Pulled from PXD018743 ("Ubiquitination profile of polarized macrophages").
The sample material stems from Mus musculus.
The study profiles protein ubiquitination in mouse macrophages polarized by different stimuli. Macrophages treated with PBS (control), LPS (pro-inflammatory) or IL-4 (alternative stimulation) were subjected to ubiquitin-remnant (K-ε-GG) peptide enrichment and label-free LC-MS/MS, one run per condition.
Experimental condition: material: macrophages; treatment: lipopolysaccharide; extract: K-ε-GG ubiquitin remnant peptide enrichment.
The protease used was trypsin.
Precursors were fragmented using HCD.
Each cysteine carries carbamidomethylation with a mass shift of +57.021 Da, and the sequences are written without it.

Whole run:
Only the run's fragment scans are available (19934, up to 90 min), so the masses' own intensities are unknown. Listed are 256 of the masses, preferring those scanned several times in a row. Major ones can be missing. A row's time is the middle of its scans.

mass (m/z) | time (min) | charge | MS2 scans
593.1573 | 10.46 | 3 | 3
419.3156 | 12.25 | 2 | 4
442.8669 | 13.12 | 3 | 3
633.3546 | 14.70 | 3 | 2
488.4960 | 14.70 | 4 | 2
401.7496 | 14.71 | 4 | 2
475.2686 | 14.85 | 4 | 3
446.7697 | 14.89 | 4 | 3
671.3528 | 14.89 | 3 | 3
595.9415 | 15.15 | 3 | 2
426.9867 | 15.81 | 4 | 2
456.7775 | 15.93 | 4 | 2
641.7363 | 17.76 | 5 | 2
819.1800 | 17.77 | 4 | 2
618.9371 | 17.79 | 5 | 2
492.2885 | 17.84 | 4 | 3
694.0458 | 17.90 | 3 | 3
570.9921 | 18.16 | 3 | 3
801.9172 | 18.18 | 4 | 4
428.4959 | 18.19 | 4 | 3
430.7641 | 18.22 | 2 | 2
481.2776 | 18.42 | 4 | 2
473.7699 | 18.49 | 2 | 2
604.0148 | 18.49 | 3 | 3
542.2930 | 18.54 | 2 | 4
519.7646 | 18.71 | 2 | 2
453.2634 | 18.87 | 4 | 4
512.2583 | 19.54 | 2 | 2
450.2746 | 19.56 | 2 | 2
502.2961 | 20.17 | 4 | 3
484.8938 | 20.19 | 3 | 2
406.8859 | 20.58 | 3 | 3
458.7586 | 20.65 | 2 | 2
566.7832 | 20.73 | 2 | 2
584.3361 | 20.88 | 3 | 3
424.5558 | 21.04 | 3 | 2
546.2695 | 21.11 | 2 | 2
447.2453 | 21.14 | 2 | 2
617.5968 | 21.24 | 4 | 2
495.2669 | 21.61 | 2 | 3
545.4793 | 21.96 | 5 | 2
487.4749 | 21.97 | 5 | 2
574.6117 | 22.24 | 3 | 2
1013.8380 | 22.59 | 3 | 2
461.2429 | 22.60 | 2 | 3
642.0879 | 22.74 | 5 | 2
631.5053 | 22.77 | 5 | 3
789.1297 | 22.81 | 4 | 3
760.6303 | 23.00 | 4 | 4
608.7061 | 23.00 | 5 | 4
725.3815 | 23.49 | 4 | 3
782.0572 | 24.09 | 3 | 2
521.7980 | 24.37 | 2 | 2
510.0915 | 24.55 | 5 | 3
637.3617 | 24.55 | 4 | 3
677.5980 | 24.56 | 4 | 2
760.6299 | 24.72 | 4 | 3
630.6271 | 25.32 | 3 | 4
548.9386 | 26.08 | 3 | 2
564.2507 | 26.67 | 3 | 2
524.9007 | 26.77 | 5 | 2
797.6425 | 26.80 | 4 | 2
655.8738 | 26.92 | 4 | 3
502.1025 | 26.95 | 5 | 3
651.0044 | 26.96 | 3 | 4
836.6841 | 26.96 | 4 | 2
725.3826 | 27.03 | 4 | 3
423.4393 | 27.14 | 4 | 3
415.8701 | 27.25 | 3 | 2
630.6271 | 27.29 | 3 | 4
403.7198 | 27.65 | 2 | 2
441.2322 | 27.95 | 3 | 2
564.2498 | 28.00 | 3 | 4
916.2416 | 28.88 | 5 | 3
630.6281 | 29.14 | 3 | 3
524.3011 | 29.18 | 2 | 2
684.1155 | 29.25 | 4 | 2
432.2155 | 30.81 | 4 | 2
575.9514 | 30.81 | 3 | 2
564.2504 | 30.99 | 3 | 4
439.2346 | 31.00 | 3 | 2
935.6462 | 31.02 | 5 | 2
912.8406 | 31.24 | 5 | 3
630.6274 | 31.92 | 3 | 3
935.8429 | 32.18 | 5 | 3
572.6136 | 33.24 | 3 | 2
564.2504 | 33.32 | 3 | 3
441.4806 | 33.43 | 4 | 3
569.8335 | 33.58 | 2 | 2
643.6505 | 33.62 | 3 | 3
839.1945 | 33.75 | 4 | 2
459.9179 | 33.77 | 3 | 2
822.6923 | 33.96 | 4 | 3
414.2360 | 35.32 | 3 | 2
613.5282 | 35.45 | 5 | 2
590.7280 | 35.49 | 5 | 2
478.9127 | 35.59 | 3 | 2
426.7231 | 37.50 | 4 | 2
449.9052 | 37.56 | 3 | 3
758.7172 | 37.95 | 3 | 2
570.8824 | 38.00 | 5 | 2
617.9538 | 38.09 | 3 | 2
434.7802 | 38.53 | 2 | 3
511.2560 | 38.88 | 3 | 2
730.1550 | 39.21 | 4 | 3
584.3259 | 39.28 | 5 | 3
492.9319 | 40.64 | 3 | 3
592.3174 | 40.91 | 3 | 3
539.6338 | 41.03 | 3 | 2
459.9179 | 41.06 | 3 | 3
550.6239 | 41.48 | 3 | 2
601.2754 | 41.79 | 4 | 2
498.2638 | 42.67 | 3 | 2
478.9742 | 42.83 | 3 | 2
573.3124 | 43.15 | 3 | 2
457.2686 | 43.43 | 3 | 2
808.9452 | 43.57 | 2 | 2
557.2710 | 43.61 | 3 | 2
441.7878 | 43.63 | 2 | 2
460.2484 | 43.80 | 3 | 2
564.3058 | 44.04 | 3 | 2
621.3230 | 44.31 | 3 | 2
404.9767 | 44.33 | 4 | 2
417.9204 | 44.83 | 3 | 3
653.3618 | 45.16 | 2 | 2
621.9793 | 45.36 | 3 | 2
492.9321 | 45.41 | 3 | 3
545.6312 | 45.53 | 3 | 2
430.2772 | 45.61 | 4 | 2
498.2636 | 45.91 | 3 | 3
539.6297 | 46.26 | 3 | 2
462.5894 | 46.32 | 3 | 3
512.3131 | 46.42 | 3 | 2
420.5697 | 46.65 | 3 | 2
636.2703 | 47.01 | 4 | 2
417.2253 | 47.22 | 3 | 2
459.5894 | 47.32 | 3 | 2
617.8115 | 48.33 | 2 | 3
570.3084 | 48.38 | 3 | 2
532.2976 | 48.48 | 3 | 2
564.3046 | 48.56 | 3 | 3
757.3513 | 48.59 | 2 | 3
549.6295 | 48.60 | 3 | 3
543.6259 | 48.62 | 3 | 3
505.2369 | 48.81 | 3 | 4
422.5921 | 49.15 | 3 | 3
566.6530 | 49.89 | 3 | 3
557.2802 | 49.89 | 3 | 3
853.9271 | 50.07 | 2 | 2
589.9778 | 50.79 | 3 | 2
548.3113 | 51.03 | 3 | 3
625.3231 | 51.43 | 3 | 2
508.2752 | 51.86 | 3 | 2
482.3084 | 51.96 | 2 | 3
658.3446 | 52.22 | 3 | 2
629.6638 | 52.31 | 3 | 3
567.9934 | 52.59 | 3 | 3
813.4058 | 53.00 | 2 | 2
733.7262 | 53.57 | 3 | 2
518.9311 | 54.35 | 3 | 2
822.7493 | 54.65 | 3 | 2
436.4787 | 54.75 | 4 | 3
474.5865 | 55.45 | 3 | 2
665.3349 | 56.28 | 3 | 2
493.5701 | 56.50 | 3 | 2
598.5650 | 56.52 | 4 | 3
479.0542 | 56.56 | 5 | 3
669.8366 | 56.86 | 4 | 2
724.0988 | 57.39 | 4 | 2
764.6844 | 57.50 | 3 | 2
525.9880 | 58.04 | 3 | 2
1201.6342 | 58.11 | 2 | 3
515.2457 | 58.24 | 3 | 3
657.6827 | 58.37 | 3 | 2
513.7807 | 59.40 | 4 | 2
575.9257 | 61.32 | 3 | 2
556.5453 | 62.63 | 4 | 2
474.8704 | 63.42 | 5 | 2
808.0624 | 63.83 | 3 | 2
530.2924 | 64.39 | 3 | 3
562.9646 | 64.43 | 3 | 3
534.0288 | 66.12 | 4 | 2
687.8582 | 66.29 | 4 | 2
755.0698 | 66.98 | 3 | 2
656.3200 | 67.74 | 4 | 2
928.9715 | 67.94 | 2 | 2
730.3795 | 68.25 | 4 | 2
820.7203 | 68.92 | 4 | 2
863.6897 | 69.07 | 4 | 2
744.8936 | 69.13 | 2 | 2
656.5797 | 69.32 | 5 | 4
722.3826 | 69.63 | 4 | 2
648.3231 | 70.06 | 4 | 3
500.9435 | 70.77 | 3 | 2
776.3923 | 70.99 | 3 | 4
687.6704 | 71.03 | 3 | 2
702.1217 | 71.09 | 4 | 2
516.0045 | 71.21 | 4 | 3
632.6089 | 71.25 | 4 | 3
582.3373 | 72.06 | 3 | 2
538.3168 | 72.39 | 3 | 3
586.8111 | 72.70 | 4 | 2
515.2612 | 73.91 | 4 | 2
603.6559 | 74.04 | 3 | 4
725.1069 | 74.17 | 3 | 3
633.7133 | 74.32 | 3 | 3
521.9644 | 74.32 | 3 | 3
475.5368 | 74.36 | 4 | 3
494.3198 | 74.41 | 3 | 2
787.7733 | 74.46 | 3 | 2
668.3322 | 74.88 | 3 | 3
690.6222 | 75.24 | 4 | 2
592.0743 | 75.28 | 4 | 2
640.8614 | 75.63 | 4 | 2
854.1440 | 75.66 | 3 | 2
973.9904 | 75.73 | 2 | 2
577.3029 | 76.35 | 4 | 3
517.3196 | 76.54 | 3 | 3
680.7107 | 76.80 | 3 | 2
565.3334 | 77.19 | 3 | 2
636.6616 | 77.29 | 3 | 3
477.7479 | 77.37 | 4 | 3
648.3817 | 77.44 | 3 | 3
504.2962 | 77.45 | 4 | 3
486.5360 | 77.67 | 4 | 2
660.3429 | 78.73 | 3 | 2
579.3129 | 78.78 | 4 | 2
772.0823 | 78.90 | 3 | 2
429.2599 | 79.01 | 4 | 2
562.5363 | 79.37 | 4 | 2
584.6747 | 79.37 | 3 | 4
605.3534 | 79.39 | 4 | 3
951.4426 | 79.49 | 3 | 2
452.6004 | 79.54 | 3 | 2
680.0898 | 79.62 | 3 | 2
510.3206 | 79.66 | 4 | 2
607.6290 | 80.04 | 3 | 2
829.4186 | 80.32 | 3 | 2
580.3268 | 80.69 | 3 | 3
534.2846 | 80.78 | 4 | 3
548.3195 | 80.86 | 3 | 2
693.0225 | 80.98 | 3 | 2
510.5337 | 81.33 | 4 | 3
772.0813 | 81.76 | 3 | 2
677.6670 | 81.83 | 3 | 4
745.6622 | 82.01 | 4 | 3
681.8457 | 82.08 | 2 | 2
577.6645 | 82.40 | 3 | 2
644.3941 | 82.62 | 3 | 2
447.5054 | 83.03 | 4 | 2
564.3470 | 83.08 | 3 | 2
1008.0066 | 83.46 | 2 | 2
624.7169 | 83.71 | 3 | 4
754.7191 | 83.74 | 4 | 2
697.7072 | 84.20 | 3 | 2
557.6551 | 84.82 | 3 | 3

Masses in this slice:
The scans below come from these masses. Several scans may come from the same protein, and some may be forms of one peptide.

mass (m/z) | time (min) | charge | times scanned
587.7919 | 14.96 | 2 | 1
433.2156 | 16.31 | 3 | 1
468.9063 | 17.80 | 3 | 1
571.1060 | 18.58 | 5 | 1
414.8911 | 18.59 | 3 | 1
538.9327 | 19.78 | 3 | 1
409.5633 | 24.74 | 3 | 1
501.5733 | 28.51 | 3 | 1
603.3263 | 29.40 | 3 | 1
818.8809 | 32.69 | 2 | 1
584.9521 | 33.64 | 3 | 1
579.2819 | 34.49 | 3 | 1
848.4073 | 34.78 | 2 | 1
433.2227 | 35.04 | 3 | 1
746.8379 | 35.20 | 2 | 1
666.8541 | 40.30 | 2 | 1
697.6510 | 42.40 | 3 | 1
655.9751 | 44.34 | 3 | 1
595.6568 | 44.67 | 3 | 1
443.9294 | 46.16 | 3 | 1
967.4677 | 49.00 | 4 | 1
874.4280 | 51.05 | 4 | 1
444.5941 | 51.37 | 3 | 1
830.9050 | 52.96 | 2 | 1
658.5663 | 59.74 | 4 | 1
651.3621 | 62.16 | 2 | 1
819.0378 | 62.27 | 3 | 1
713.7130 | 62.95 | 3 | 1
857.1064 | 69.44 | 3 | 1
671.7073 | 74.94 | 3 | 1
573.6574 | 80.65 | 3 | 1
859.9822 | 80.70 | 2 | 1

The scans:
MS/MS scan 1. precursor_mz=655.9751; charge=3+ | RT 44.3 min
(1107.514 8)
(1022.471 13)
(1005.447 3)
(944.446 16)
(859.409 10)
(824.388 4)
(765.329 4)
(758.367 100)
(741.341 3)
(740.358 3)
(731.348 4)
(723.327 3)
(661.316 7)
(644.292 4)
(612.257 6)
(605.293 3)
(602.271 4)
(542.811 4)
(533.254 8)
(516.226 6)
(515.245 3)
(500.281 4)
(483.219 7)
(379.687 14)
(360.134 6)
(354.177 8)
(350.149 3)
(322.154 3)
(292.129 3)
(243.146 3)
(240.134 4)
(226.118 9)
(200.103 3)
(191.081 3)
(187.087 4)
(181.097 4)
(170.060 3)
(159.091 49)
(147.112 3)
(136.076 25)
Fragment assignments: {"136.076": "Imm-Y", "147.112": "y1", "159.091": "Imm-W", "200.103": "internal AQ", "226.118": "internal PQ", "240.134": "b3-H2O", "292.129": "internal QY", "322.154": "y5-H2O^2", "350.149": "internal YW", "354.177": "internal PQQ", "360.134": "internal CAQ", "379.687": "y6^2", "483.219": "internal PQQE", "500.281": "b4", "515.245": "y4-H2O", "516.226": "y4-NH3", "533.254": "y4", "602.271": "internal K(gg)CAQ", "612.257": "internal PQQEE", "644.292": "y5-NH3", "661.316": "y5", "731.348": "b6", "740.358": "y6-H2O", "741.341": "y6-NH3", "758.367": "y6", "859.409": "b7", "944.446": "y7", "1005.447": "b8-NH3", "1022.471": "b8", "1107.514": "y8"}
Candidate sequences: {"GSLK(gg)CAQYWPQQEEK": "very strong, 99%"}
From: Tyrosine-protein phosphatase non-receptor type 1 (Ptpn1, P35821)

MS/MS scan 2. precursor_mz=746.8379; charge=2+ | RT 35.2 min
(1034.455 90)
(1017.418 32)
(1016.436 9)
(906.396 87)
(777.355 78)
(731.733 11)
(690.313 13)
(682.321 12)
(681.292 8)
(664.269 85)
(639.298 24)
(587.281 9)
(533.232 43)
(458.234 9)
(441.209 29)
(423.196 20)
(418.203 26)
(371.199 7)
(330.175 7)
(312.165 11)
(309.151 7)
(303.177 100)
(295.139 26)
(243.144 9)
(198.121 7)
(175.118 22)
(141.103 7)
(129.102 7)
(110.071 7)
Fragment assignments: {"175.118": "y1", "303.177": "y2", "312.165": "internal SK(gg)-H2O", "330.175": "internal SK(gg)", "418.203": "y3", "441.209": "b3-H2O", "458.234": "internal SK(gg)Q", "533.232": "y4", "587.281": "b4", "664.269": "y5", "682.321": "y10^2", "777.355": "y6", "906.396": "y7", "1016.436": "y8-H2O", "1017.418": "y8-NH3", "1034.455": "y8"}
Candidate sequences: {"(ac)-SSK(gg)QEIMDDQR": "very strong, 99%"}
From: ESF1 homolog (Esf1, Q3V1V3)

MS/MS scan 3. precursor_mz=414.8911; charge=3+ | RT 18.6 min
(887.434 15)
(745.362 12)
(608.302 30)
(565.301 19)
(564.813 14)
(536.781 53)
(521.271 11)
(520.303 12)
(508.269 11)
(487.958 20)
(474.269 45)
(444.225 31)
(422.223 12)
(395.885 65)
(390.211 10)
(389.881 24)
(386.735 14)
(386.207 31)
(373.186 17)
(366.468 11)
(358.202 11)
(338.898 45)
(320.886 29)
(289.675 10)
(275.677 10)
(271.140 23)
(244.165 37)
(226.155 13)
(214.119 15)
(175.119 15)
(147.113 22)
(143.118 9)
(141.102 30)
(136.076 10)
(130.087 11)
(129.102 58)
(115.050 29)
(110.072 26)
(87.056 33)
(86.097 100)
Fragment assignments: {"86.097": "Imm-L/I", "87.056": "Imm-N", "110.072": "Imm-H", "129.102": "y1-H2O", "130.087": "y1-NH3", "136.076": "Imm-Y", "147.113": "y1", "226.155": "y2-H2O", "244.165": "y2", "373.186": "y6^2", "444.225": "y8^2", "521.271": "y4", "608.302": "y5", "745.362": "y6", "887.434": "y8"}
Candidate sequences: {"LK(gg)AAHSYNPK": "very strong, 99%"}
From: YTH domain-containing family protein 1 (Ythdf1, P59326)

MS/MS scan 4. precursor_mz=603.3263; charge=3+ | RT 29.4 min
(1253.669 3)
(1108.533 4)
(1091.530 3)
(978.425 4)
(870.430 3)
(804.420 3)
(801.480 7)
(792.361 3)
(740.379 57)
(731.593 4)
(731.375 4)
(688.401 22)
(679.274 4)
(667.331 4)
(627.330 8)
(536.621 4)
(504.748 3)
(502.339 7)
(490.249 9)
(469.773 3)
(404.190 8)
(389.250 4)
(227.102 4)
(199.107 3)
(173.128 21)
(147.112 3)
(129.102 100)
Fragment assignments: {"129.102": "y1-H2O", "147.112": "y1", "173.128": "a2", "199.107": "internal PE-CO", "227.102": "internal PE", "389.250": "y2", "469.773": "y7^2", "502.339": "y3", "536.621": "y14^3", "627.330": "y11^2", "688.401": "y5", "731.375": "y13-H2O^2", "740.379": "y13^2", "801.480": "y6", "804.420": "y14^2", "870.430": "b9", "1253.669": "y11"}
Candidate sequences: {"SLKPESGGNHIADLK(gg)K": "very strong, 99%"}
From: Tyrosine-protein kinase JAK1 (Jak1, P52332)

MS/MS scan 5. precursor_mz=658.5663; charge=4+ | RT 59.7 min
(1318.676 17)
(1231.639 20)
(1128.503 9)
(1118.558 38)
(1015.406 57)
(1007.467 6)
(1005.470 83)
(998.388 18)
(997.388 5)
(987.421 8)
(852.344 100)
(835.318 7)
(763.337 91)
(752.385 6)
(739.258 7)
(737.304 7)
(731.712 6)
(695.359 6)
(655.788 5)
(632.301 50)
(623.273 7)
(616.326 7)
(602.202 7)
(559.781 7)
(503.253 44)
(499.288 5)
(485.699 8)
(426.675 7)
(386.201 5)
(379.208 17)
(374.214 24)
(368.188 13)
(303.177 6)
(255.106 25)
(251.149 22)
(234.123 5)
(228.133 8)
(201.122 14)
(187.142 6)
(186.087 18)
Fragment assignments: {"186.087": "internal NA", "201.122": "internal SL", "228.133": "internal IN", "251.149": "b2", "303.177": "y2", "374.214": "y3", "379.208": "b3", "386.201": "internal INAS", "426.675": "b7^2", "503.253": "y4", "559.781": "y8^2", "616.326": "y9^2", "623.273": "b5", "632.301": "y5", "695.359": "y11^2", "752.385": "y12^2", "763.337": "y6", "835.318": "b7-NH3", "852.344": "b7", "997.388": "b8-H2O", "998.388": "b8-NH3", "1005.470": "y7", "1015.406": "b8", "1118.558": "y8", "1128.503": "b9", "1231.639": "y9", "1318.676": "y10"}
Candidate sequences: {"LHQEDNDYINASLIK(gg)MEEAQR": "very strong, 99%"}
From: Tyrosine-protein phosphatase non-receptor type 1 (Ptpn1, P35821)

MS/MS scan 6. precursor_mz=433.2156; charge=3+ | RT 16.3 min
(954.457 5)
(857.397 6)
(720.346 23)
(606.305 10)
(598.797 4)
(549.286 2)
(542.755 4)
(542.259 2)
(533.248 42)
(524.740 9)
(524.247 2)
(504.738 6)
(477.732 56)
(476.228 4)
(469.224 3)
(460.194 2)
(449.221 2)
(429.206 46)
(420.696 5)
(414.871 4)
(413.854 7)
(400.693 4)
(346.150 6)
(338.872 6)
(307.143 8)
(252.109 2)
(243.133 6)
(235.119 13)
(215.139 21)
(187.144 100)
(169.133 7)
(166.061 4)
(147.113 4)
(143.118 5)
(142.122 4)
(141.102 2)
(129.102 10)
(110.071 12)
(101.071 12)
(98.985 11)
Fragment assignments: {"110.071": "Imm-H", "129.102": "y1-H2O", "147.113": "y1", "187.144": "a2", "215.139": "b2", "235.119": "internal PH", "243.133": "internal LE", "252.109": "internal HN", "307.143": "y2", "420.696": "y6-NH3^2", "429.206": "y6^2", "460.194": "internal GK(gg)C", "469.224": "y7-NH3^2", "477.732": "y7^2", "533.248": "y8-H2O^2", "542.259": "y8^2", "549.286": "y3", "598.797": "y9^2", "606.305": "y4", "720.346": "y5", "857.397": "y6", "954.457": "y7"}
Candidate sequences: {"TLEPHNGK(gg)CK": "very strong, 99%"}
From: Tyrosine-protein phosphatase non-receptor type 1 (Ptpn1, P35821)

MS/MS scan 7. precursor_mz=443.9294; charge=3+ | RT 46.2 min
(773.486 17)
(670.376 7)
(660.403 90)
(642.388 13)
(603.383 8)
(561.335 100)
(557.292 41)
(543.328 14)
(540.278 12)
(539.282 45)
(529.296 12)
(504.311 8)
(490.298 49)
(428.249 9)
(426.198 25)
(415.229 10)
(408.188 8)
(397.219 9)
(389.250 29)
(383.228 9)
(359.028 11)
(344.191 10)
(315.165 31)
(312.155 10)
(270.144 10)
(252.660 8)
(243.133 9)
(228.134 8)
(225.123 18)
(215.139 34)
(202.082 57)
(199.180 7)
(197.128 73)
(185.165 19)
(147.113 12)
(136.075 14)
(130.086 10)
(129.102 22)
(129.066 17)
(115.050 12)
Fragment assignments: {"129.102": "y1-H2O", "130.086": "y1-NH3", "147.113": "y1", "202.082": "internal SN", "215.139": "a2", "225.123": "b2-H2O", "228.134": "internal NL", "243.133": "b2", "312.155": "b3-H2O", "315.165": "internal ISN", "344.191": "internal TK(gg)", "389.250": "y2", "397.219": "internal ATK(gg)-H2O", "415.229": "internal ATK(gg)", "426.198": "b4-H2O", "428.249": "internal ISNL", "490.298": "y3", "529.296": "a5", "539.282": "b5-H2O", "543.328": "y4-H2O", "557.292": "b5", "561.335": "y4", "642.388": "y5-H2O", "660.403": "y5", "670.376": "b6", "773.486": "y6"}
Candidate sequences: {"EISNLLVATK(gg)K": "very strong, 99%"}
From: Tyrosine-protein kinase JAK1 (Jak1, P52332)

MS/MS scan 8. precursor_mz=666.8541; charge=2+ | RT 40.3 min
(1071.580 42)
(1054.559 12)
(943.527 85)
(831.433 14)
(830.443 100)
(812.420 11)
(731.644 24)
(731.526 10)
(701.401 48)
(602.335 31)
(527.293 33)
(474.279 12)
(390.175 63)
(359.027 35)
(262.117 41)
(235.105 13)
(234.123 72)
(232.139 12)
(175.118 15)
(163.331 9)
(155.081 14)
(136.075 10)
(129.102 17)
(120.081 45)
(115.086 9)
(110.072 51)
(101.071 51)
Fragment assignments: {"101.071": "Imm-Q", "120.081": "Imm-F", "175.118": "y1", "232.139": "y2", "234.123": "a2", "262.117": "b2", "390.175": "b3", "474.279": "y3", "527.293": "y8-H2O^2", "602.335": "y4", "701.401": "y5", "830.443": "y6", "943.527": "y7", "1054.559": "y8-NH3", "1071.580": "y8"}
Candidate sequences: {"NFQIEVQK(gg)GR": "very strong, 99%"}
From: Tyrosine-protein kinase JAK1 (Jak1, P52332)

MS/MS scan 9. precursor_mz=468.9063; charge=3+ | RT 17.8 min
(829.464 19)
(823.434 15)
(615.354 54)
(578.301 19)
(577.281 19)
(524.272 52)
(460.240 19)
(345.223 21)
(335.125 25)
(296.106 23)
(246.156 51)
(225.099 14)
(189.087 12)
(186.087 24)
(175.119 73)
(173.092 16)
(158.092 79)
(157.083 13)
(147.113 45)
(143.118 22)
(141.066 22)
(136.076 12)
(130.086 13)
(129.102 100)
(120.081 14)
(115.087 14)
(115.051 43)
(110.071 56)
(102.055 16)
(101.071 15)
Fragment assignments: {"101.071": "Imm-Q", "158.092": "a2", "175.119": "y1", "186.087": "b2", "246.156": "y2", "345.223": "y3", "524.272": "y8^2", "829.464": "y6"}
Candidate sequences: {"NATAAM(ox)K(gg)NQVAR": "very strong, 99%"}
From: Runt-related transcription factor (Runx1, Q3UM65)

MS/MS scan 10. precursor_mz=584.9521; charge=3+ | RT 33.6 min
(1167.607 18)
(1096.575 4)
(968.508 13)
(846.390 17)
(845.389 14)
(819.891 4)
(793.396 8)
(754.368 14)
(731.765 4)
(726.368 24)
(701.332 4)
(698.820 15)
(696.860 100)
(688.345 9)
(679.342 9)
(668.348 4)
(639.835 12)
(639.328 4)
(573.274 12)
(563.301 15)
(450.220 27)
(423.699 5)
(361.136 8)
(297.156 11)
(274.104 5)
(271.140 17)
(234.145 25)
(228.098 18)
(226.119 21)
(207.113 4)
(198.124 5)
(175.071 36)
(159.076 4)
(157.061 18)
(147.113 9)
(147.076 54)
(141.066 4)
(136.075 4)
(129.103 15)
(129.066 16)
Fragment assignments: {"129.103": "y1-H2O", "136.075": "Imm-Y", "141.066": "internal SA-H2O", "147.076": "a2", "147.113": "y1", "157.061": "b2-H2O", "159.076": "internal SA", "175.071": "b2", "198.124": "internal PQ-CO", "226.119": "internal PQ", "228.098": "b3-H2O", "234.145": "y2", "274.104": "internal SAD", "297.156": "internal PQA", "361.136": "b4", "450.220": "y4", "563.301": "y5", "639.328": "y10-H2O^2", "688.345": "y11-NH3^2", "696.860": "y11^2", "726.368": "y6", "754.368": "y12^2", "968.508": "y7", "1096.575": "y8", "1167.607": "y9"}
Candidate sequences: {"SSADPQAQK(gg)YISESK": "very strong, 99%"}
From: Heat shock 70 kDa protein 14 (Hspa14, Q99M31)

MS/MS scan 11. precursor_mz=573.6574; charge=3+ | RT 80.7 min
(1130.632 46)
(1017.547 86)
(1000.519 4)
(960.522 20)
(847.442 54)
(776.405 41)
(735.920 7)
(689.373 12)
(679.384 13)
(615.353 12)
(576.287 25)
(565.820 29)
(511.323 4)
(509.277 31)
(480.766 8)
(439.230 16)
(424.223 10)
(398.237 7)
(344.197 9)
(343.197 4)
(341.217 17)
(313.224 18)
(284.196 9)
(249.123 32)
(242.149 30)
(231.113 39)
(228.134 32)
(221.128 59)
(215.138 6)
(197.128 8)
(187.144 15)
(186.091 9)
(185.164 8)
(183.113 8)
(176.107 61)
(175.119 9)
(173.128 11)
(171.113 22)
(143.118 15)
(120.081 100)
Fragment assignments: {"120.081": "Imm-F", "143.118": "internal LG-CO", "171.113": "internal LG", "175.119": "y1", "187.144": "internal TL-CO", "197.128": "internal TL-H2O", "215.138": "internal TL", "221.128": "a2", "228.134": "internal GAV", "231.113": "b2-H2O", "242.149": "internal LGA", "249.123": "b2", "284.196": "internal AVL", "341.217": "internal LGAV", "343.197": "internal TLGA", "344.197": "b3-H2O", "424.223": "y7^2", "439.230": "y3", "480.766": "y8^2", "509.277": "y9^2", "565.820": "y10^2", "576.287": "y4", "615.353": "y11^2", "679.384": "y13^2", "689.373": "y5", "735.920": "y14^2", "776.405": "y6", "847.442": "y7", "960.522": "y8", "1000.519": "y9-NH3", "1017.547": "y9", "1130.632": "y10"}
Candidate sequences: {"FTLGAVLGLASLHTYR": "very strong, 99%"}
From: Sphingosine kinase 2 (Sphk2, Q9JIA7)

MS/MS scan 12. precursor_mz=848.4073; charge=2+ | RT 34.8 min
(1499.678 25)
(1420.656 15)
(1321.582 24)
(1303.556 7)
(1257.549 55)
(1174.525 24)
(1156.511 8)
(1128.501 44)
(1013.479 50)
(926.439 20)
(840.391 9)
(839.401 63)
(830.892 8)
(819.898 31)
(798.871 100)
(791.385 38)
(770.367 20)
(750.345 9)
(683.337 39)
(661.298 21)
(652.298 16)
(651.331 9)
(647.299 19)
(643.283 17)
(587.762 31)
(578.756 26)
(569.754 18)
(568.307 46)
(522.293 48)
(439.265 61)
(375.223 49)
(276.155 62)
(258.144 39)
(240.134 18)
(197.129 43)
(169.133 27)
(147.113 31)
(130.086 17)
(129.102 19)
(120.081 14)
Fragment assignments: none
Candidate sequences: no confident match

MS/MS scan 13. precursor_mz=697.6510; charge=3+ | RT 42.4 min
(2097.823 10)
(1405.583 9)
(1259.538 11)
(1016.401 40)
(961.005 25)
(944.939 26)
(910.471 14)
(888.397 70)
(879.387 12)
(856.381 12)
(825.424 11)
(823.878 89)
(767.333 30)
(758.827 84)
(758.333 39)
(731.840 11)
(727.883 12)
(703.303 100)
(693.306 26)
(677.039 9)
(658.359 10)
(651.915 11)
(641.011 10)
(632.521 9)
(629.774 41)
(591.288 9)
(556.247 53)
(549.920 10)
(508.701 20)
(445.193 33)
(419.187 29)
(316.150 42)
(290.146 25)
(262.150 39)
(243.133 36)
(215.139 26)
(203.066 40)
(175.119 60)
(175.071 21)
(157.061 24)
Fragment assignments: {"175.071": "a2", "175.119": "y1", "203.066": "b2", "215.139": "internal LE-CO", "243.133": "internal LE", "290.146": "y2", "316.150": "b3", "419.187": "y3", "445.193": "b4", "508.701": "y7^2", "556.247": "y4", "629.774": "y8^2", "693.306": "y5", "703.303": "y9^2", "758.333": "y10-H2O^2", "758.827": "y10-NH3^2", "767.333": "y10^2", "823.878": "y11^2", "856.381": "y6", "879.387": "y12-H2O^2", "888.397": "y12^2", "944.939": "y13^2", "1016.401": "y7"}
Candidate sequences: {"SDLELQFK(gg)CYHHEDR": "very strong, 99%"}
From: Zinc finger MIZ domain-containing protein 1 (Zmiz1, Q6P1E1)

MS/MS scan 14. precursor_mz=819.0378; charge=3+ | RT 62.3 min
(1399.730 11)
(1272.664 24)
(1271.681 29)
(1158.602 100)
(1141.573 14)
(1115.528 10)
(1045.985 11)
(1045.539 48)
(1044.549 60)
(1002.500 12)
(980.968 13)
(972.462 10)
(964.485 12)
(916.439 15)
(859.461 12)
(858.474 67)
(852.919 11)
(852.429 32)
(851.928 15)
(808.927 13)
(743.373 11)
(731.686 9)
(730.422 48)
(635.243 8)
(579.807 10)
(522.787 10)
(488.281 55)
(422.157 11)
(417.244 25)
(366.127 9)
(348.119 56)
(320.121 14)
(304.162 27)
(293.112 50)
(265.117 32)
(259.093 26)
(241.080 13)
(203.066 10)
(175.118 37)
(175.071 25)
Fragment assignments: {"175.071": "a2", "175.118": "y1", "203.066": "b2", "241.080": "internal EE-H2O", "259.093": "internal EE", "265.117": "internal YE-CO", "293.112": "internal YE", "304.162": "y2", "348.119": "b3-H2O", "366.127": "b3", "417.244": "y3", "422.157": "internal YEE", "488.281": "y4", "522.787": "y7^2", "579.807": "y8^2", "730.422": "y5", "851.928": "y13^2", "858.474": "y6", "916.439": "y14^2", "972.462": "y15-NH3^2", "980.968": "y15^2", "1044.549": "y7", "1141.573": "y8-NH3", "1158.602": "y8", "1271.681": "y9", "1399.730": "y10"}
Candidate sequences: {"DSYEEESTDQINWQK(gg)ALER": "very strong, 99%"}
From: Exonuclease 3'-5' domain-containing protein 2 (Exd2, Q8VEG4)

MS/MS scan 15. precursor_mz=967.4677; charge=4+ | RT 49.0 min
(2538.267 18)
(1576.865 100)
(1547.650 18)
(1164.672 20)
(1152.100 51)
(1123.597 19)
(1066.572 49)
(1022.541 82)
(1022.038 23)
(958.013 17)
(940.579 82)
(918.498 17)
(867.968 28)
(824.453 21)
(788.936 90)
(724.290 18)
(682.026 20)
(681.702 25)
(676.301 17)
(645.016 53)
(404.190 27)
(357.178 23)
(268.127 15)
Fragment assignments: {"357.178": "internal PTSA", "404.190": "b4", "645.016": "y17^3", "676.301": "b7", "788.936": "y13^2", "824.453": "y14^2", "867.968": "y15^2", "918.498": "y16^2", "940.579": "y7", "958.013": "y17-H2O^2", "1022.038": "y18-H2O^2", "1022.541": "y18-NH3^2", "1066.572": "y19^2", "1123.597": "y20^2", "1152.100": "y21^2", "1164.672": "y9", "1547.650": "b17-NH3", "1576.865": "y13"}
Candidate sequences: {"NAAFGQSGGANSDSNSVGNAQPTSAPSVESHPVLEK(gg)LK": "strong, 85%", "other": "very weak, 15%"}
From: YTH domain-containing family protein 1 (Ythdf1, P59326)

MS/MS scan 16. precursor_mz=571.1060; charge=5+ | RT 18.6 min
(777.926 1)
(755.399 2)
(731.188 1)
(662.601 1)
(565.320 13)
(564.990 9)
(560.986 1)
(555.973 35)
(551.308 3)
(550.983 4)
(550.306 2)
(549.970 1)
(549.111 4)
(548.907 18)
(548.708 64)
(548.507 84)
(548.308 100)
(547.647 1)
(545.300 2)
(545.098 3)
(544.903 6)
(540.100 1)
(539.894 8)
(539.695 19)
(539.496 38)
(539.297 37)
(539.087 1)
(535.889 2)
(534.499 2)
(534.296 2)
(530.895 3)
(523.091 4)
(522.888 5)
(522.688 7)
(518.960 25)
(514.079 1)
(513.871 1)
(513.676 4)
Fragment assignments: none
Candidate sequences: no peptide assigned

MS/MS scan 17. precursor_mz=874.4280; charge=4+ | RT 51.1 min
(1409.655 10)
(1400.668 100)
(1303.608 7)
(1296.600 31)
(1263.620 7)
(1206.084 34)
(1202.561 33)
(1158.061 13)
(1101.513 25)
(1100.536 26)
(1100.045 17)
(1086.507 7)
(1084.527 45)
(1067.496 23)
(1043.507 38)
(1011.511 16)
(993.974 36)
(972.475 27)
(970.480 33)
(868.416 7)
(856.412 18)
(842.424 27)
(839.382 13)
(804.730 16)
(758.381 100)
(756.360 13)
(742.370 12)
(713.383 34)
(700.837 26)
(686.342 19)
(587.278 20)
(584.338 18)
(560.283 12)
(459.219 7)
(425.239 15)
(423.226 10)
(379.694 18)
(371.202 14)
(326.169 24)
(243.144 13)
Fragment assignments: {"243.144": "internal NK", "326.169": "internal PDI", "371.202": "internal K(gg)Q", "379.694": "y6^2", "423.226": "y3", "425.239": "internal PDIV", "459.219": "internal SEK(gg)", "560.283": "y4", "584.338": "b5", "587.278": "internal SEK(gg)Q", "700.837": "y12^2", "713.383": "b6", "756.360": "y13-NH3^2", "758.381": "y6", "842.424": "b7", "970.480": "b8", "972.475": "y8", "993.974": "y16^2", "1043.507": "y17^2", "1067.496": "b9-NH3", "1084.527": "b9", "1100.045": "y18^2", "1101.513": "y9", "1202.561": "y10", "1206.084": "y20^2", "1296.600": "b11", "1303.608": "y11", "1400.668": "y12"}
Candidate sequences: {"DINKLEEQNPDIVSEK(gg)QPTTEVDPTHFEK": "very strong, 99%"}
From: Tyrosine-protein kinase JAK1 (Jak1, P52332)

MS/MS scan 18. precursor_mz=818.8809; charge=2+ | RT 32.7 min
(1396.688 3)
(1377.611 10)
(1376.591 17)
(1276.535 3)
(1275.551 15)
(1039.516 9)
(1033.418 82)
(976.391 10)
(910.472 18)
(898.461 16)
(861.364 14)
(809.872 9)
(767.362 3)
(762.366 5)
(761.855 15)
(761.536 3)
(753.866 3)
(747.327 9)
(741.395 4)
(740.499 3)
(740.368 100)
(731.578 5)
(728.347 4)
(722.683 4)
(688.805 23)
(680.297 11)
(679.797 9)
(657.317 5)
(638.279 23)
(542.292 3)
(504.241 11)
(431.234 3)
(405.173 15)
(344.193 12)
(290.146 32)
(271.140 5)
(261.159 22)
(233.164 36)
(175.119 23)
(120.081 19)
Fragment assignments: {"120.081": "Imm-F", "175.119": "y1", "233.164": "a2", "261.159": "b2", "290.146": "y2", "344.193": "b3-H2O", "405.173": "y3", "504.241": "y4", "638.279": "y10^2", "679.797": "y11-H2O^2", "680.297": "y11-NH3^2", "688.805": "y11^2", "747.327": "y6", "809.872": "precursor-H2O^2", "861.364": "y7", "976.391": "y8", "1033.418": "y9", "1275.551": "y10", "1376.591": "y11"}
Candidate sequences: {"FLTK(gg)GDNNEVDDR": "very strong, 99%"}
From: Signal peptidase complex catalytic subunit SEC11C (Sec11c, Q9D8V7)

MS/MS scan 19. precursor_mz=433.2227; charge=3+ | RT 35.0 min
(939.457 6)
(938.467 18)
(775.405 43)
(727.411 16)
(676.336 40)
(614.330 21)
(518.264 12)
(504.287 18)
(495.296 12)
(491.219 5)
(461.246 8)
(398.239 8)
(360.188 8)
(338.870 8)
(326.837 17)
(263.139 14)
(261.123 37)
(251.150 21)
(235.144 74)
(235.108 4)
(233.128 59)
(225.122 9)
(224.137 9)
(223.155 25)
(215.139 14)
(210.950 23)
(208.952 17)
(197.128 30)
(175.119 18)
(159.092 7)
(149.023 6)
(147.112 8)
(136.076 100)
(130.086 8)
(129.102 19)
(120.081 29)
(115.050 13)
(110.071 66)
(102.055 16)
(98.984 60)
Fragment assignments: {"136.076": "Imm-Y", "175.119": "y1", "235.144": "a2", "263.139": "b2", "360.188": "b3", "504.287": "y3", "518.264": "y8^2", "676.336": "y5", "775.405": "y6", "938.467": "y7"}
Candidate sequences: {"YVPYVGDSK(gg)R": "very strong, 99%"}
From: Inositol-3-phosphate synthase 1 (Isyna1, Q9JHU9)

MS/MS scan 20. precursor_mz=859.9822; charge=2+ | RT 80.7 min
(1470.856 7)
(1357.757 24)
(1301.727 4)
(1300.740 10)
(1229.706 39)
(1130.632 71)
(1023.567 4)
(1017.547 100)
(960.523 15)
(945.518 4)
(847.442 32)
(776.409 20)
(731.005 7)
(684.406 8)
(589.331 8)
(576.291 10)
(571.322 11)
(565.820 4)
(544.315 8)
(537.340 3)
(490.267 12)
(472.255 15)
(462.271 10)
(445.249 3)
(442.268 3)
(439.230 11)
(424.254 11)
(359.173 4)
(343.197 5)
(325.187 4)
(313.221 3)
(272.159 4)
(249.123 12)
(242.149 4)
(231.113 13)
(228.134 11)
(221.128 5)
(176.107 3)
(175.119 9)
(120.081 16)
The same neutral mass as scan 11, at another charge and at about the same time. Shared peaks include scan 11's y3, y4, y6, y7, y8, y9, y10 and y10^2.
Fragment assignments: {"120.081": "Imm-F", "175.119": "y1", "221.128": "a2", "228.134": "internal GAV", "231.113": "b2-H2O", "242.149": "internal LGA", "249.123": "b2", "272.159": "internal TLG", "343.197": "internal TLGA", "439.230": "y3", "462.271": "a5", "472.255": "b5-H2O", "490.267": "b5", "565.820": "y10^2", "571.322": "b6-H2O", "576.291": "y4", "589.331": "b6", "684.406": "b7-H2O", "776.409": "y6", "847.442": "y7", "960.523": "y8", "1017.547": "y9", "1130.632": "y10", "1229.706": "y11", "1300.740": "y12", "1357.757": "y13", "1470.856": "y14"}
Candidate sequences: {"FTLGAVLGLASLHTYR": "very strong, 99%"}
From: Sphingosine kinase 2 (Sphk2, Q9JIA7)

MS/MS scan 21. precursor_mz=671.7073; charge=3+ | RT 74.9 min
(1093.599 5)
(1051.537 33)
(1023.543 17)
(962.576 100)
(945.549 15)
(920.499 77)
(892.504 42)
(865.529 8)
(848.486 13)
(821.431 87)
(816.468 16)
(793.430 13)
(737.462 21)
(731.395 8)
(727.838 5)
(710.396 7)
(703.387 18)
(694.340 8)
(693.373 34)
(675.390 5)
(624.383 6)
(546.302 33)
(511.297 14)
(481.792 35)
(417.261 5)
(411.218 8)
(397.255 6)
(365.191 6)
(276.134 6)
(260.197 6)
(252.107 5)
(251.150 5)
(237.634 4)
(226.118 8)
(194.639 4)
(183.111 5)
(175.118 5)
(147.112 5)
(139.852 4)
Fragment assignments: {"147.112": "y1", "226.118": "internal PQ", "251.150": "internal HL", "252.107": "internal NH", "260.197": "y2", "276.134": "internal FQ", "365.191": "internal LNH", "397.255": "y3", "411.218": "b6^2", "417.261": "b3", "481.792": "y8^2", "511.297": "y4", "546.302": "b4", "624.383": "y5", "693.373": "b5", "703.387": "internal PQLLNH", "737.462": "y6", "793.430": "a6", "821.431": "b6", "865.529": "y7", "892.504": "a7", "920.499": "b7", "945.549": "y8-NH3", "962.576": "y8", "1023.543": "a8", "1051.537": "b8"}
Candidate sequences: {"RIFEFQVMPQLLNHLK": "very strong, 99%"}
From: Programmed cell death protein 2 (Pdcd2, P46718)

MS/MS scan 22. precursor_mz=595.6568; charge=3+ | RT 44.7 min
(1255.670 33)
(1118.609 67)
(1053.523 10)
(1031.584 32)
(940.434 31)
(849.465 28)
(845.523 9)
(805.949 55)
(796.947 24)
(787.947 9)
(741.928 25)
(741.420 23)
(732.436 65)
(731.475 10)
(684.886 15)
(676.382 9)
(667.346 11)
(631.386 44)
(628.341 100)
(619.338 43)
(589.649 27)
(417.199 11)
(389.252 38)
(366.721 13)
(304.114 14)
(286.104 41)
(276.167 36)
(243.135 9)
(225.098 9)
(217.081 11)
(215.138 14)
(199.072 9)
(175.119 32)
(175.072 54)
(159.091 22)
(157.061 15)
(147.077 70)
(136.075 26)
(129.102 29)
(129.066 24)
Fragment assignments: {"147.077": "a2", "157.061": "b2-H2O", "175.072": "b2", "175.119": "y1", "199.072": "internal SE-H2O", "215.138": "internal LT", "217.081": "internal SE", "225.098": "internal HS", "243.135": "internal EL", "276.167": "y2", "286.104": "b3-H2O", "304.114": "b3", "366.721": "y5^2", "389.252": "y3", "417.199": "b4", "589.649": "precursor-H2O^3", "619.338": "y10-H2O^2", "628.341": "y10^2", "631.386": "y4", "667.346": "b6", "676.382": "y11-NH3^2", "684.886": "y11^2", "732.436": "y5", "741.420": "y12^2", "741.928": "y12^2+i", "796.947": "y13-H2O^2", "805.949": "y13^2", "845.523": "y6", "849.465": "y14^2", "940.434": "b9", "1031.584": "y8", "1053.523": "b10", "1118.609": "y9", "1255.670": "y10"}
Candidate sequences: {"SSELIHSGELTK(gg)ITR": "very strong, 99%"}
From: Spermatogenesis-associated protein 13 (Spata13, Q5DU57)

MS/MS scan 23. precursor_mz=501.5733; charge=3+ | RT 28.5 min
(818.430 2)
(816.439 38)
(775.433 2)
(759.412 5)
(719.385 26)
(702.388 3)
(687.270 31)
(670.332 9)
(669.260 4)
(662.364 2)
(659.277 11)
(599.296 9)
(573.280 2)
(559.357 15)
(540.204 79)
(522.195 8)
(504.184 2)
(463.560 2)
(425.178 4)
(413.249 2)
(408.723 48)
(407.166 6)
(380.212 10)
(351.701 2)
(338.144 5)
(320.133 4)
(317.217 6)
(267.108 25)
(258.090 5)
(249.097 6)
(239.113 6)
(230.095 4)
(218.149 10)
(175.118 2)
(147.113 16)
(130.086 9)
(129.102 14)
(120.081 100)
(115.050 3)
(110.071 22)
Fragment assignments: {"110.071": "Imm-H", "120.081": "Imm-F", "129.102": "y1-H2O", "130.086": "y1-NH3", "147.113": "y1", "218.149": "y2", "230.095": "internal PC-CO", "239.113": "a2", "249.097": "b2-H2O", "258.090": "internal PC", "267.108": "b2", "317.217": "y3", "320.133": "b3-H2O", "338.144": "b3", "407.166": "b4-H2O", "408.723": "y6^2", "413.249": "internal K(gg)VA", "425.178": "b4", "522.195": "b5-H2O", "540.204": "b5", "559.357": "y4", "573.280": "internal CK(gg)VA", "599.296": "internal PCK(gg)V", "659.277": "a6", "669.260": "b6-H2O", "670.332": "internal PCK(gg)VA", "687.270": "b6", "719.385": "y5", "816.439": "y6"}
Candidate sequences: {"HEASDFPCK(gg)VAK": "very strong, 99%"}
From: Tyrosine-protein phosphatase non-receptor type 1 (Ptpn1, P35821)

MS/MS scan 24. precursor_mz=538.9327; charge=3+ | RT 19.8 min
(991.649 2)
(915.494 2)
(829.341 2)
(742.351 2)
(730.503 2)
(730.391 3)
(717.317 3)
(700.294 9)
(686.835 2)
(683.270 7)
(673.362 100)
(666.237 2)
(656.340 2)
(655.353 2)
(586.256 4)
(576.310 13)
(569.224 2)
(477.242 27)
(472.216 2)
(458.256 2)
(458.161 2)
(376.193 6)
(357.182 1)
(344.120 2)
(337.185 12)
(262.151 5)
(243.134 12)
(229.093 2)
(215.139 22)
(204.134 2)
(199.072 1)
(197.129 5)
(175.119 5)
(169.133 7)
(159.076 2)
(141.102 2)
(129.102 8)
Fragment assignments: {"169.133": "internal PV-CO", "175.119": "y1", "197.129": "internal PV", "215.139": "a2", "229.093": "internal NN", "243.134": "b2", "262.151": "y2", "337.185": "y6^2", "344.120": "internal NND", "357.182": "b3", "376.193": "y3", "458.161": "internal NNDN", "458.256": "y7^2", "472.216": "internal DNK(gg)", "477.242": "y4", "569.224": "b5-NH3", "576.310": "y5", "586.256": "internal NDNK(gg)", "655.353": "y6-H2O", "656.340": "y6-NH3", "673.362": "y6", "683.270": "b6-NH3", "686.835": "y11^2", "700.294": "b6", "742.351": "y12-H2O^2", "915.494": "y7"}
Candidate sequences: {"LENNDNK(gg)PVTNSR": "very strong, 99%"}
From: YTH domain-containing family protein 1 (Ythdf1, P59326) (or a close relative)

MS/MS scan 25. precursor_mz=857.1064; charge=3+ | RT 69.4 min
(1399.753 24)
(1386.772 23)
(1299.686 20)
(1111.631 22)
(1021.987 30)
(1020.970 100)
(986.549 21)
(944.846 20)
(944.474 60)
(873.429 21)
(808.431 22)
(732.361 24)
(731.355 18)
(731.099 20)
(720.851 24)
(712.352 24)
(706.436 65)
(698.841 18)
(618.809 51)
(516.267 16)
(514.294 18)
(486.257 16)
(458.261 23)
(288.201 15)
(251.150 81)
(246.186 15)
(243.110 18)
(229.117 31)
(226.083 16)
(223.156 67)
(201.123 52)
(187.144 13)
Fragment assignments: none
Candidate sequences: unassigned

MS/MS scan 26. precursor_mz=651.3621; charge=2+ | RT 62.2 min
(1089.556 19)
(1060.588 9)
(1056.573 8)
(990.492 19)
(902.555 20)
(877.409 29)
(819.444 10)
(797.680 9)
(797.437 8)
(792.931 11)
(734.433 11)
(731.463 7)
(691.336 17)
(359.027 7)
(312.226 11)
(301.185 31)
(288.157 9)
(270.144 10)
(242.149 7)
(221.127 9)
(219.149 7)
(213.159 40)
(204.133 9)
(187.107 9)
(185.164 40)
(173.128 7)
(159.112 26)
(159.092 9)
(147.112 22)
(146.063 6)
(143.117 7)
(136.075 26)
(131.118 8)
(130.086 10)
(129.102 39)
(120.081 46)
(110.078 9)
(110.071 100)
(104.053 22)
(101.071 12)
Fragment assignments: {"159.092": "Imm-W", "185.164": "a2", "213.159": "b2", "312.226": "b3", "691.336": "y6", "877.409": "y7", "990.492": "y8", "1089.556": "y9"}
Candidate sequences: {"VIVLWTANTER": "moderate, 70%", "other": "very weak, 30%"}
From: Inositol-3-phosphate synthase 1 (Isyna1, Q9JHU9), if the peptide is right

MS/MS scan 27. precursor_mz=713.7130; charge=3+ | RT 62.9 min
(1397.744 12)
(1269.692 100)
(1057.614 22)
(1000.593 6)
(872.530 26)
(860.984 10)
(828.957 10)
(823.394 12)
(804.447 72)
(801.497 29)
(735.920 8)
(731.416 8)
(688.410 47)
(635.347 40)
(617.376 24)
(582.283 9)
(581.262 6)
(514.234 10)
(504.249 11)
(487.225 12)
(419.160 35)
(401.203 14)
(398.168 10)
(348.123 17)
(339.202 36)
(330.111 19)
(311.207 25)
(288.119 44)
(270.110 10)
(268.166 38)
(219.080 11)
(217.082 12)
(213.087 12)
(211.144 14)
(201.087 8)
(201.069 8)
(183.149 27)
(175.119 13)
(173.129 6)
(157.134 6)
Fragment assignments: {"175.119": "y1", "183.149": "internal LP-CO", "201.069": "b2-H2O", "201.087": "internal EA", "211.144": "internal LP", "213.087": "internal PD", "217.082": "internal SE", "219.080": "b2", "268.166": "internal PLG", "270.110": "internal PDG", "288.119": "internal SEA", "330.111": "b3-H2O", "339.202": "internal PLGA", "348.123": "b3", "398.168": "internal PDGGA", "401.203": "internal SEAL", "419.160": "b4", "514.234": "b5-H2O", "617.376": "y4", "635.347": "y12^2", "688.410": "y5", "801.497": "y6", "804.447": "y16^2", "860.984": "y17^2", "872.530": "y7", "1000.593": "y9", "1057.614": "y10", "1269.692": "y12", "1397.744": "y14"}
Candidate sequences: {"MSEALPLGAPDGGAALASK(gg)LR": "very strong, 99%"}
From: Runt-related transcription factor (Runx1, Q3UM65)

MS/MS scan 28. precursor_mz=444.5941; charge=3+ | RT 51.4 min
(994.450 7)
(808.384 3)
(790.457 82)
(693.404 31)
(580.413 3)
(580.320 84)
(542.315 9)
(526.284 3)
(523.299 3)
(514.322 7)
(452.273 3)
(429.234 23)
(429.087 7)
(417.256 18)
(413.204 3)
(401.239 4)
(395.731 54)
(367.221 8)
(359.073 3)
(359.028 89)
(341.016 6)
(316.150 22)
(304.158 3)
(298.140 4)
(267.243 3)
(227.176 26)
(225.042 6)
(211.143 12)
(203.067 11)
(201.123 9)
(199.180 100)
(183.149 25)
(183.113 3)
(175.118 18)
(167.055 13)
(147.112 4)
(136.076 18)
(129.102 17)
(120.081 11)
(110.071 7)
Fragment assignments: {"136.076": "Imm-Y", "175.118": "y1", "183.113": "internal IS-H2O", "183.149": "internal LP-CO", "199.180": "a2", "201.123": "internal IS", "203.067": "internal SD", "211.143": "internal LP", "227.176": "b2", "298.140": "internal ISD-H2O", "316.150": "internal ISD", "395.731": "y5^2", "401.239": "a4", "413.204": "internal SDLP", "417.256": "y2", "429.234": "b4", "452.273": "y6^2", "514.322": "a5", "542.315": "b5", "580.320": "y3", "693.404": "y4", "790.457": "y5"}
Candidate sequences: {"LISDLPIYK(gg)R": "weak, 50%", "LISDLPLYK(gg)R": "weak, 50%"}
The I/L forms fit the peaks equally well.
From: Interferon-inducible GTPase 1 (Iigp1, Q9QZ85)

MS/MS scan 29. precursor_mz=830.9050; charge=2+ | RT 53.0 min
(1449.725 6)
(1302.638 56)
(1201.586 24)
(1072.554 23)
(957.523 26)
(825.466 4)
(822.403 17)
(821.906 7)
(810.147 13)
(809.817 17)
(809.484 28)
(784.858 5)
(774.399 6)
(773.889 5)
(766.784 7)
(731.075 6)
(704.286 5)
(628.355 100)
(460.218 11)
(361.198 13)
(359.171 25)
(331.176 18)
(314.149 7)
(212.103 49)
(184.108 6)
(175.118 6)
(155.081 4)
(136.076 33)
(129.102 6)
Fragment assignments: {"175.118": "y1", "331.176": "a3", "359.171": "b3", "460.218": "b4", "821.906": "precursor-H2O^2", "822.403": "precursor-NH3^2", "1201.586": "y9", "1302.638": "y10"}
Candidate sequences: {"CVVTDSSK(gg)ARMHR": "very weak, 25%", "other": "moderate, 75%"}
From: Synaptotagmin XIV (Syt14, A0A1L1SVE7), if the peptide is right

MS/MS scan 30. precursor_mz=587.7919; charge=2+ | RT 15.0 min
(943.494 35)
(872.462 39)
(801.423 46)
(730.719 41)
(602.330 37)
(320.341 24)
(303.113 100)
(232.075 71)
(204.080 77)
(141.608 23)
Fragment assignments: {"204.080": "a2", "232.075": "b2", "303.113": "b3", "602.330": "y4", "801.423": "y6", "872.462": "y7", "943.494": "y8"}
Candidate sequences: {"CAAAAQGQK(gg)R": "strong, 90%"}
From: mRNA-capping enzyme (Rngtt, O55236)

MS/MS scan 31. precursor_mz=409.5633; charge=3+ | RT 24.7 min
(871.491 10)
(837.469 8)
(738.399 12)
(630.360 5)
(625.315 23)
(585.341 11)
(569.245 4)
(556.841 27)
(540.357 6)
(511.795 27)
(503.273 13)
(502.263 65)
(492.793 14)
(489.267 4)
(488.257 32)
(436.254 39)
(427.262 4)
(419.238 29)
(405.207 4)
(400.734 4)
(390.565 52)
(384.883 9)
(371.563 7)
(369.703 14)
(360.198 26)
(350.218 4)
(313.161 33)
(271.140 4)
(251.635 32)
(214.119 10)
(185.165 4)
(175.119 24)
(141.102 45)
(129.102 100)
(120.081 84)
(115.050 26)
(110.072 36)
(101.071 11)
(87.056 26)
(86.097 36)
Fragment assignments: {"86.097": "Imm-L/I", "101.071": "Imm-Q", "110.072": "Imm-H", "120.081": "Imm-F", "175.119": "y1", "313.161": "y5^2", "350.218": "internal VLH", "360.198": "y3", "369.703": "y6^2", "419.238": "y7^2", "488.257": "y4", "585.341": "b4-NH3", "625.315": "y5", "738.399": "y6", "837.469": "y7"}
Candidate sequences: {"FK(gg)VLHQGQR": "very strong, 99%"}
From: LON peptidase N-terminal domain and RING finger protein 3 (Lonrf3, Q9D4H7)

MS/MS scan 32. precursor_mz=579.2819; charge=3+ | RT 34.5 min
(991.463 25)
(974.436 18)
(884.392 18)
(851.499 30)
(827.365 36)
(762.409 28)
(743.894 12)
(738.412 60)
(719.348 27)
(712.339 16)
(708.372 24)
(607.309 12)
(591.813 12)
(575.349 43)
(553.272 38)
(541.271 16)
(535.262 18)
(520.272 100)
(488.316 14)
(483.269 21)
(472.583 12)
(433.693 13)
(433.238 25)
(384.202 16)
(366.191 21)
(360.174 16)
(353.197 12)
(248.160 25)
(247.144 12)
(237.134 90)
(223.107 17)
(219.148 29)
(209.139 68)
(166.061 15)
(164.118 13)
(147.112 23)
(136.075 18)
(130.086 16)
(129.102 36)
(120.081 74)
Fragment assignments: {"120.081": "Imm-F", "129.102": "y1-H2O", "130.086": "y1-NH3", "147.112": "y1", "209.139": "a2", "219.148": "internal VF-CO", "237.134": "b2", "247.144": "internal VF", "248.160": "y2", "366.191": "b3-H2O", "384.202": "b3", "433.238": "y4", "483.269": "b4", "520.272": "y5", "712.339": "b7", "762.409": "y6", "827.365": "b8", "974.436": "b9"}
Candidate sequences: {"HVFVGGDDFK(gg)SGQTK": "very strong, 99%"}
From: Inositol-3-phosphate synthase 1 (Isyna1, Q9JHU9)

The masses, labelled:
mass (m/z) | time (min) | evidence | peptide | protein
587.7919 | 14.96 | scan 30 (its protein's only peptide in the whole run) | CAAAAQGQK(gg)R | Rngtt (rests on one peptide)
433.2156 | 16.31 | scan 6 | TLEPHNGK(gg)CK | Ptpn1
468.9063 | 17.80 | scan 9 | NATAAM(ox)K(gg)NQVAR | Runx1
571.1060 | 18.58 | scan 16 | unknown | -
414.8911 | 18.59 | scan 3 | LK(gg)AAHSYNPK | Ythdf1
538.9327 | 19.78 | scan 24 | LENNDNK(gg)PVTNSR | Ythdf1 (or a close relative)
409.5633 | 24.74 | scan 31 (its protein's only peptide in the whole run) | FK(gg)VLHQGQR | Lonrf3 (rests on one peptide)
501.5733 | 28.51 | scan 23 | HEASDFPCK(gg)VAK | Ptpn1
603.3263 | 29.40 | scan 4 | SLKPESGGNHIADLK(gg)K | Jak1
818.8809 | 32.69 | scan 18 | FLTK(gg)GDNNEVDDR | Sec11c
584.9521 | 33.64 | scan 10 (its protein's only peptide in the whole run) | SSADPQAQK(gg)YISESK | Hspa14 (rests on one peptide)
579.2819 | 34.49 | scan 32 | HVFVGGDDFK(gg)SGQTK | Isyna1
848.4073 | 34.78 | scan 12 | unknown | -
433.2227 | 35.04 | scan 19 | YVPYVGDSK(gg)R | Isyna1
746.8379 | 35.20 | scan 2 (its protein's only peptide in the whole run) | (ac)-SSK(gg)QEIMDDQR | Esf1 (rests on one peptide)
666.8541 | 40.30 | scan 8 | NFQIEVQK(gg)GR | Jak1
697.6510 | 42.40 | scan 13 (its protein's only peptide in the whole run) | SDLELQFK(gg)CYHHEDR | Zmiz1 (rests on one peptide)
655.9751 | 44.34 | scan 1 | GSLK(gg)CAQYWPQQEEK | Ptpn1
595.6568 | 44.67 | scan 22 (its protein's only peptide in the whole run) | SSELIHSGELTK(gg)ITR | Spata13 (rests on one peptide)
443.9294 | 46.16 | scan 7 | EISNLLVATK(gg)K | Jak1
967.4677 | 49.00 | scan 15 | NAAFGQSGGANSDSNSVGNAQPTSAPSVESHPVLEK(gg)LK | Ythdf1
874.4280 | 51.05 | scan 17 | DINKLEEQNPDIVSEK(gg)QPTTEVDPTHFEK | Jak1
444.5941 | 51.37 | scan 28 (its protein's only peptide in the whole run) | LISDLPIYK(gg)R (I or L uncertain) | Iigp1 (rests on one peptide)
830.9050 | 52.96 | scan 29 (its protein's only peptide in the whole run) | CVVTDSSK(gg)ARMHR (only a guess) | Syt14, if the peptide is right (rests on one peptide)
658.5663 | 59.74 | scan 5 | LHQEDNDYINASLIK(gg)MEEAQR | Ptpn1
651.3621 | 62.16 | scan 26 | VIVLWTANTER (uncertain) | Isyna1, if the peptide is right
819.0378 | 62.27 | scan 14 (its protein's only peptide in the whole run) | DSYEEESTDQINWQK(gg)ALER | Exd2 (rests on one peptide)
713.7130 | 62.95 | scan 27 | MSEALPLGAPDGGAALASK(gg)LR | Runx1
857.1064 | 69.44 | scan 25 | unknown | -
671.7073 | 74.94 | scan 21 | RIFEFQVMPQLLNHLK | Pdcd2
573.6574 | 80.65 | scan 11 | FTLGAVLGLASLHTYR | Sphk2
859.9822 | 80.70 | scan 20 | FTLGAVLGLASLHTYR | Sphk2

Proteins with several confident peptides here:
- Scans 1, 5, 6 and 23: 4 peptides of Tyrosine-protein phosphatase non-receptor type 1 (Ptpn1, P35821). These scans cover residues 25-36, 59-79, 117-131 and 316-325 of its 432 residues.
- Scans 3, 15 and 24: 3 peptides of YTH domain-containing family protein 1 (Ythdf1, P59326). These scans cover residues 335-380 and 494-506 of its 559 residues. 1 of the peptides could also come from a close relative.
- Scans 4, 7, 8 and 17: 4 peptides of Tyrosine-protein kinase JAK1 (Jak1, P52332). These scans cover residues 496-505, 549-559, 843-871 and 908-923 of its 1153 residues.
- Scans 9 and 27: 2 peptides of Runt-related transcription factor (Runx1, Q3UM65). These scans cover residues 39-59 and 133-144 of its 465 residues.
- Scans 19 and 32: 2 peptides of Inositol-3-phosphate synthase 1 (Isyna1, Q9JHU9). These scans cover residues 296-310 and 385-394 of its 557 residues. Scan 26 may belong here too.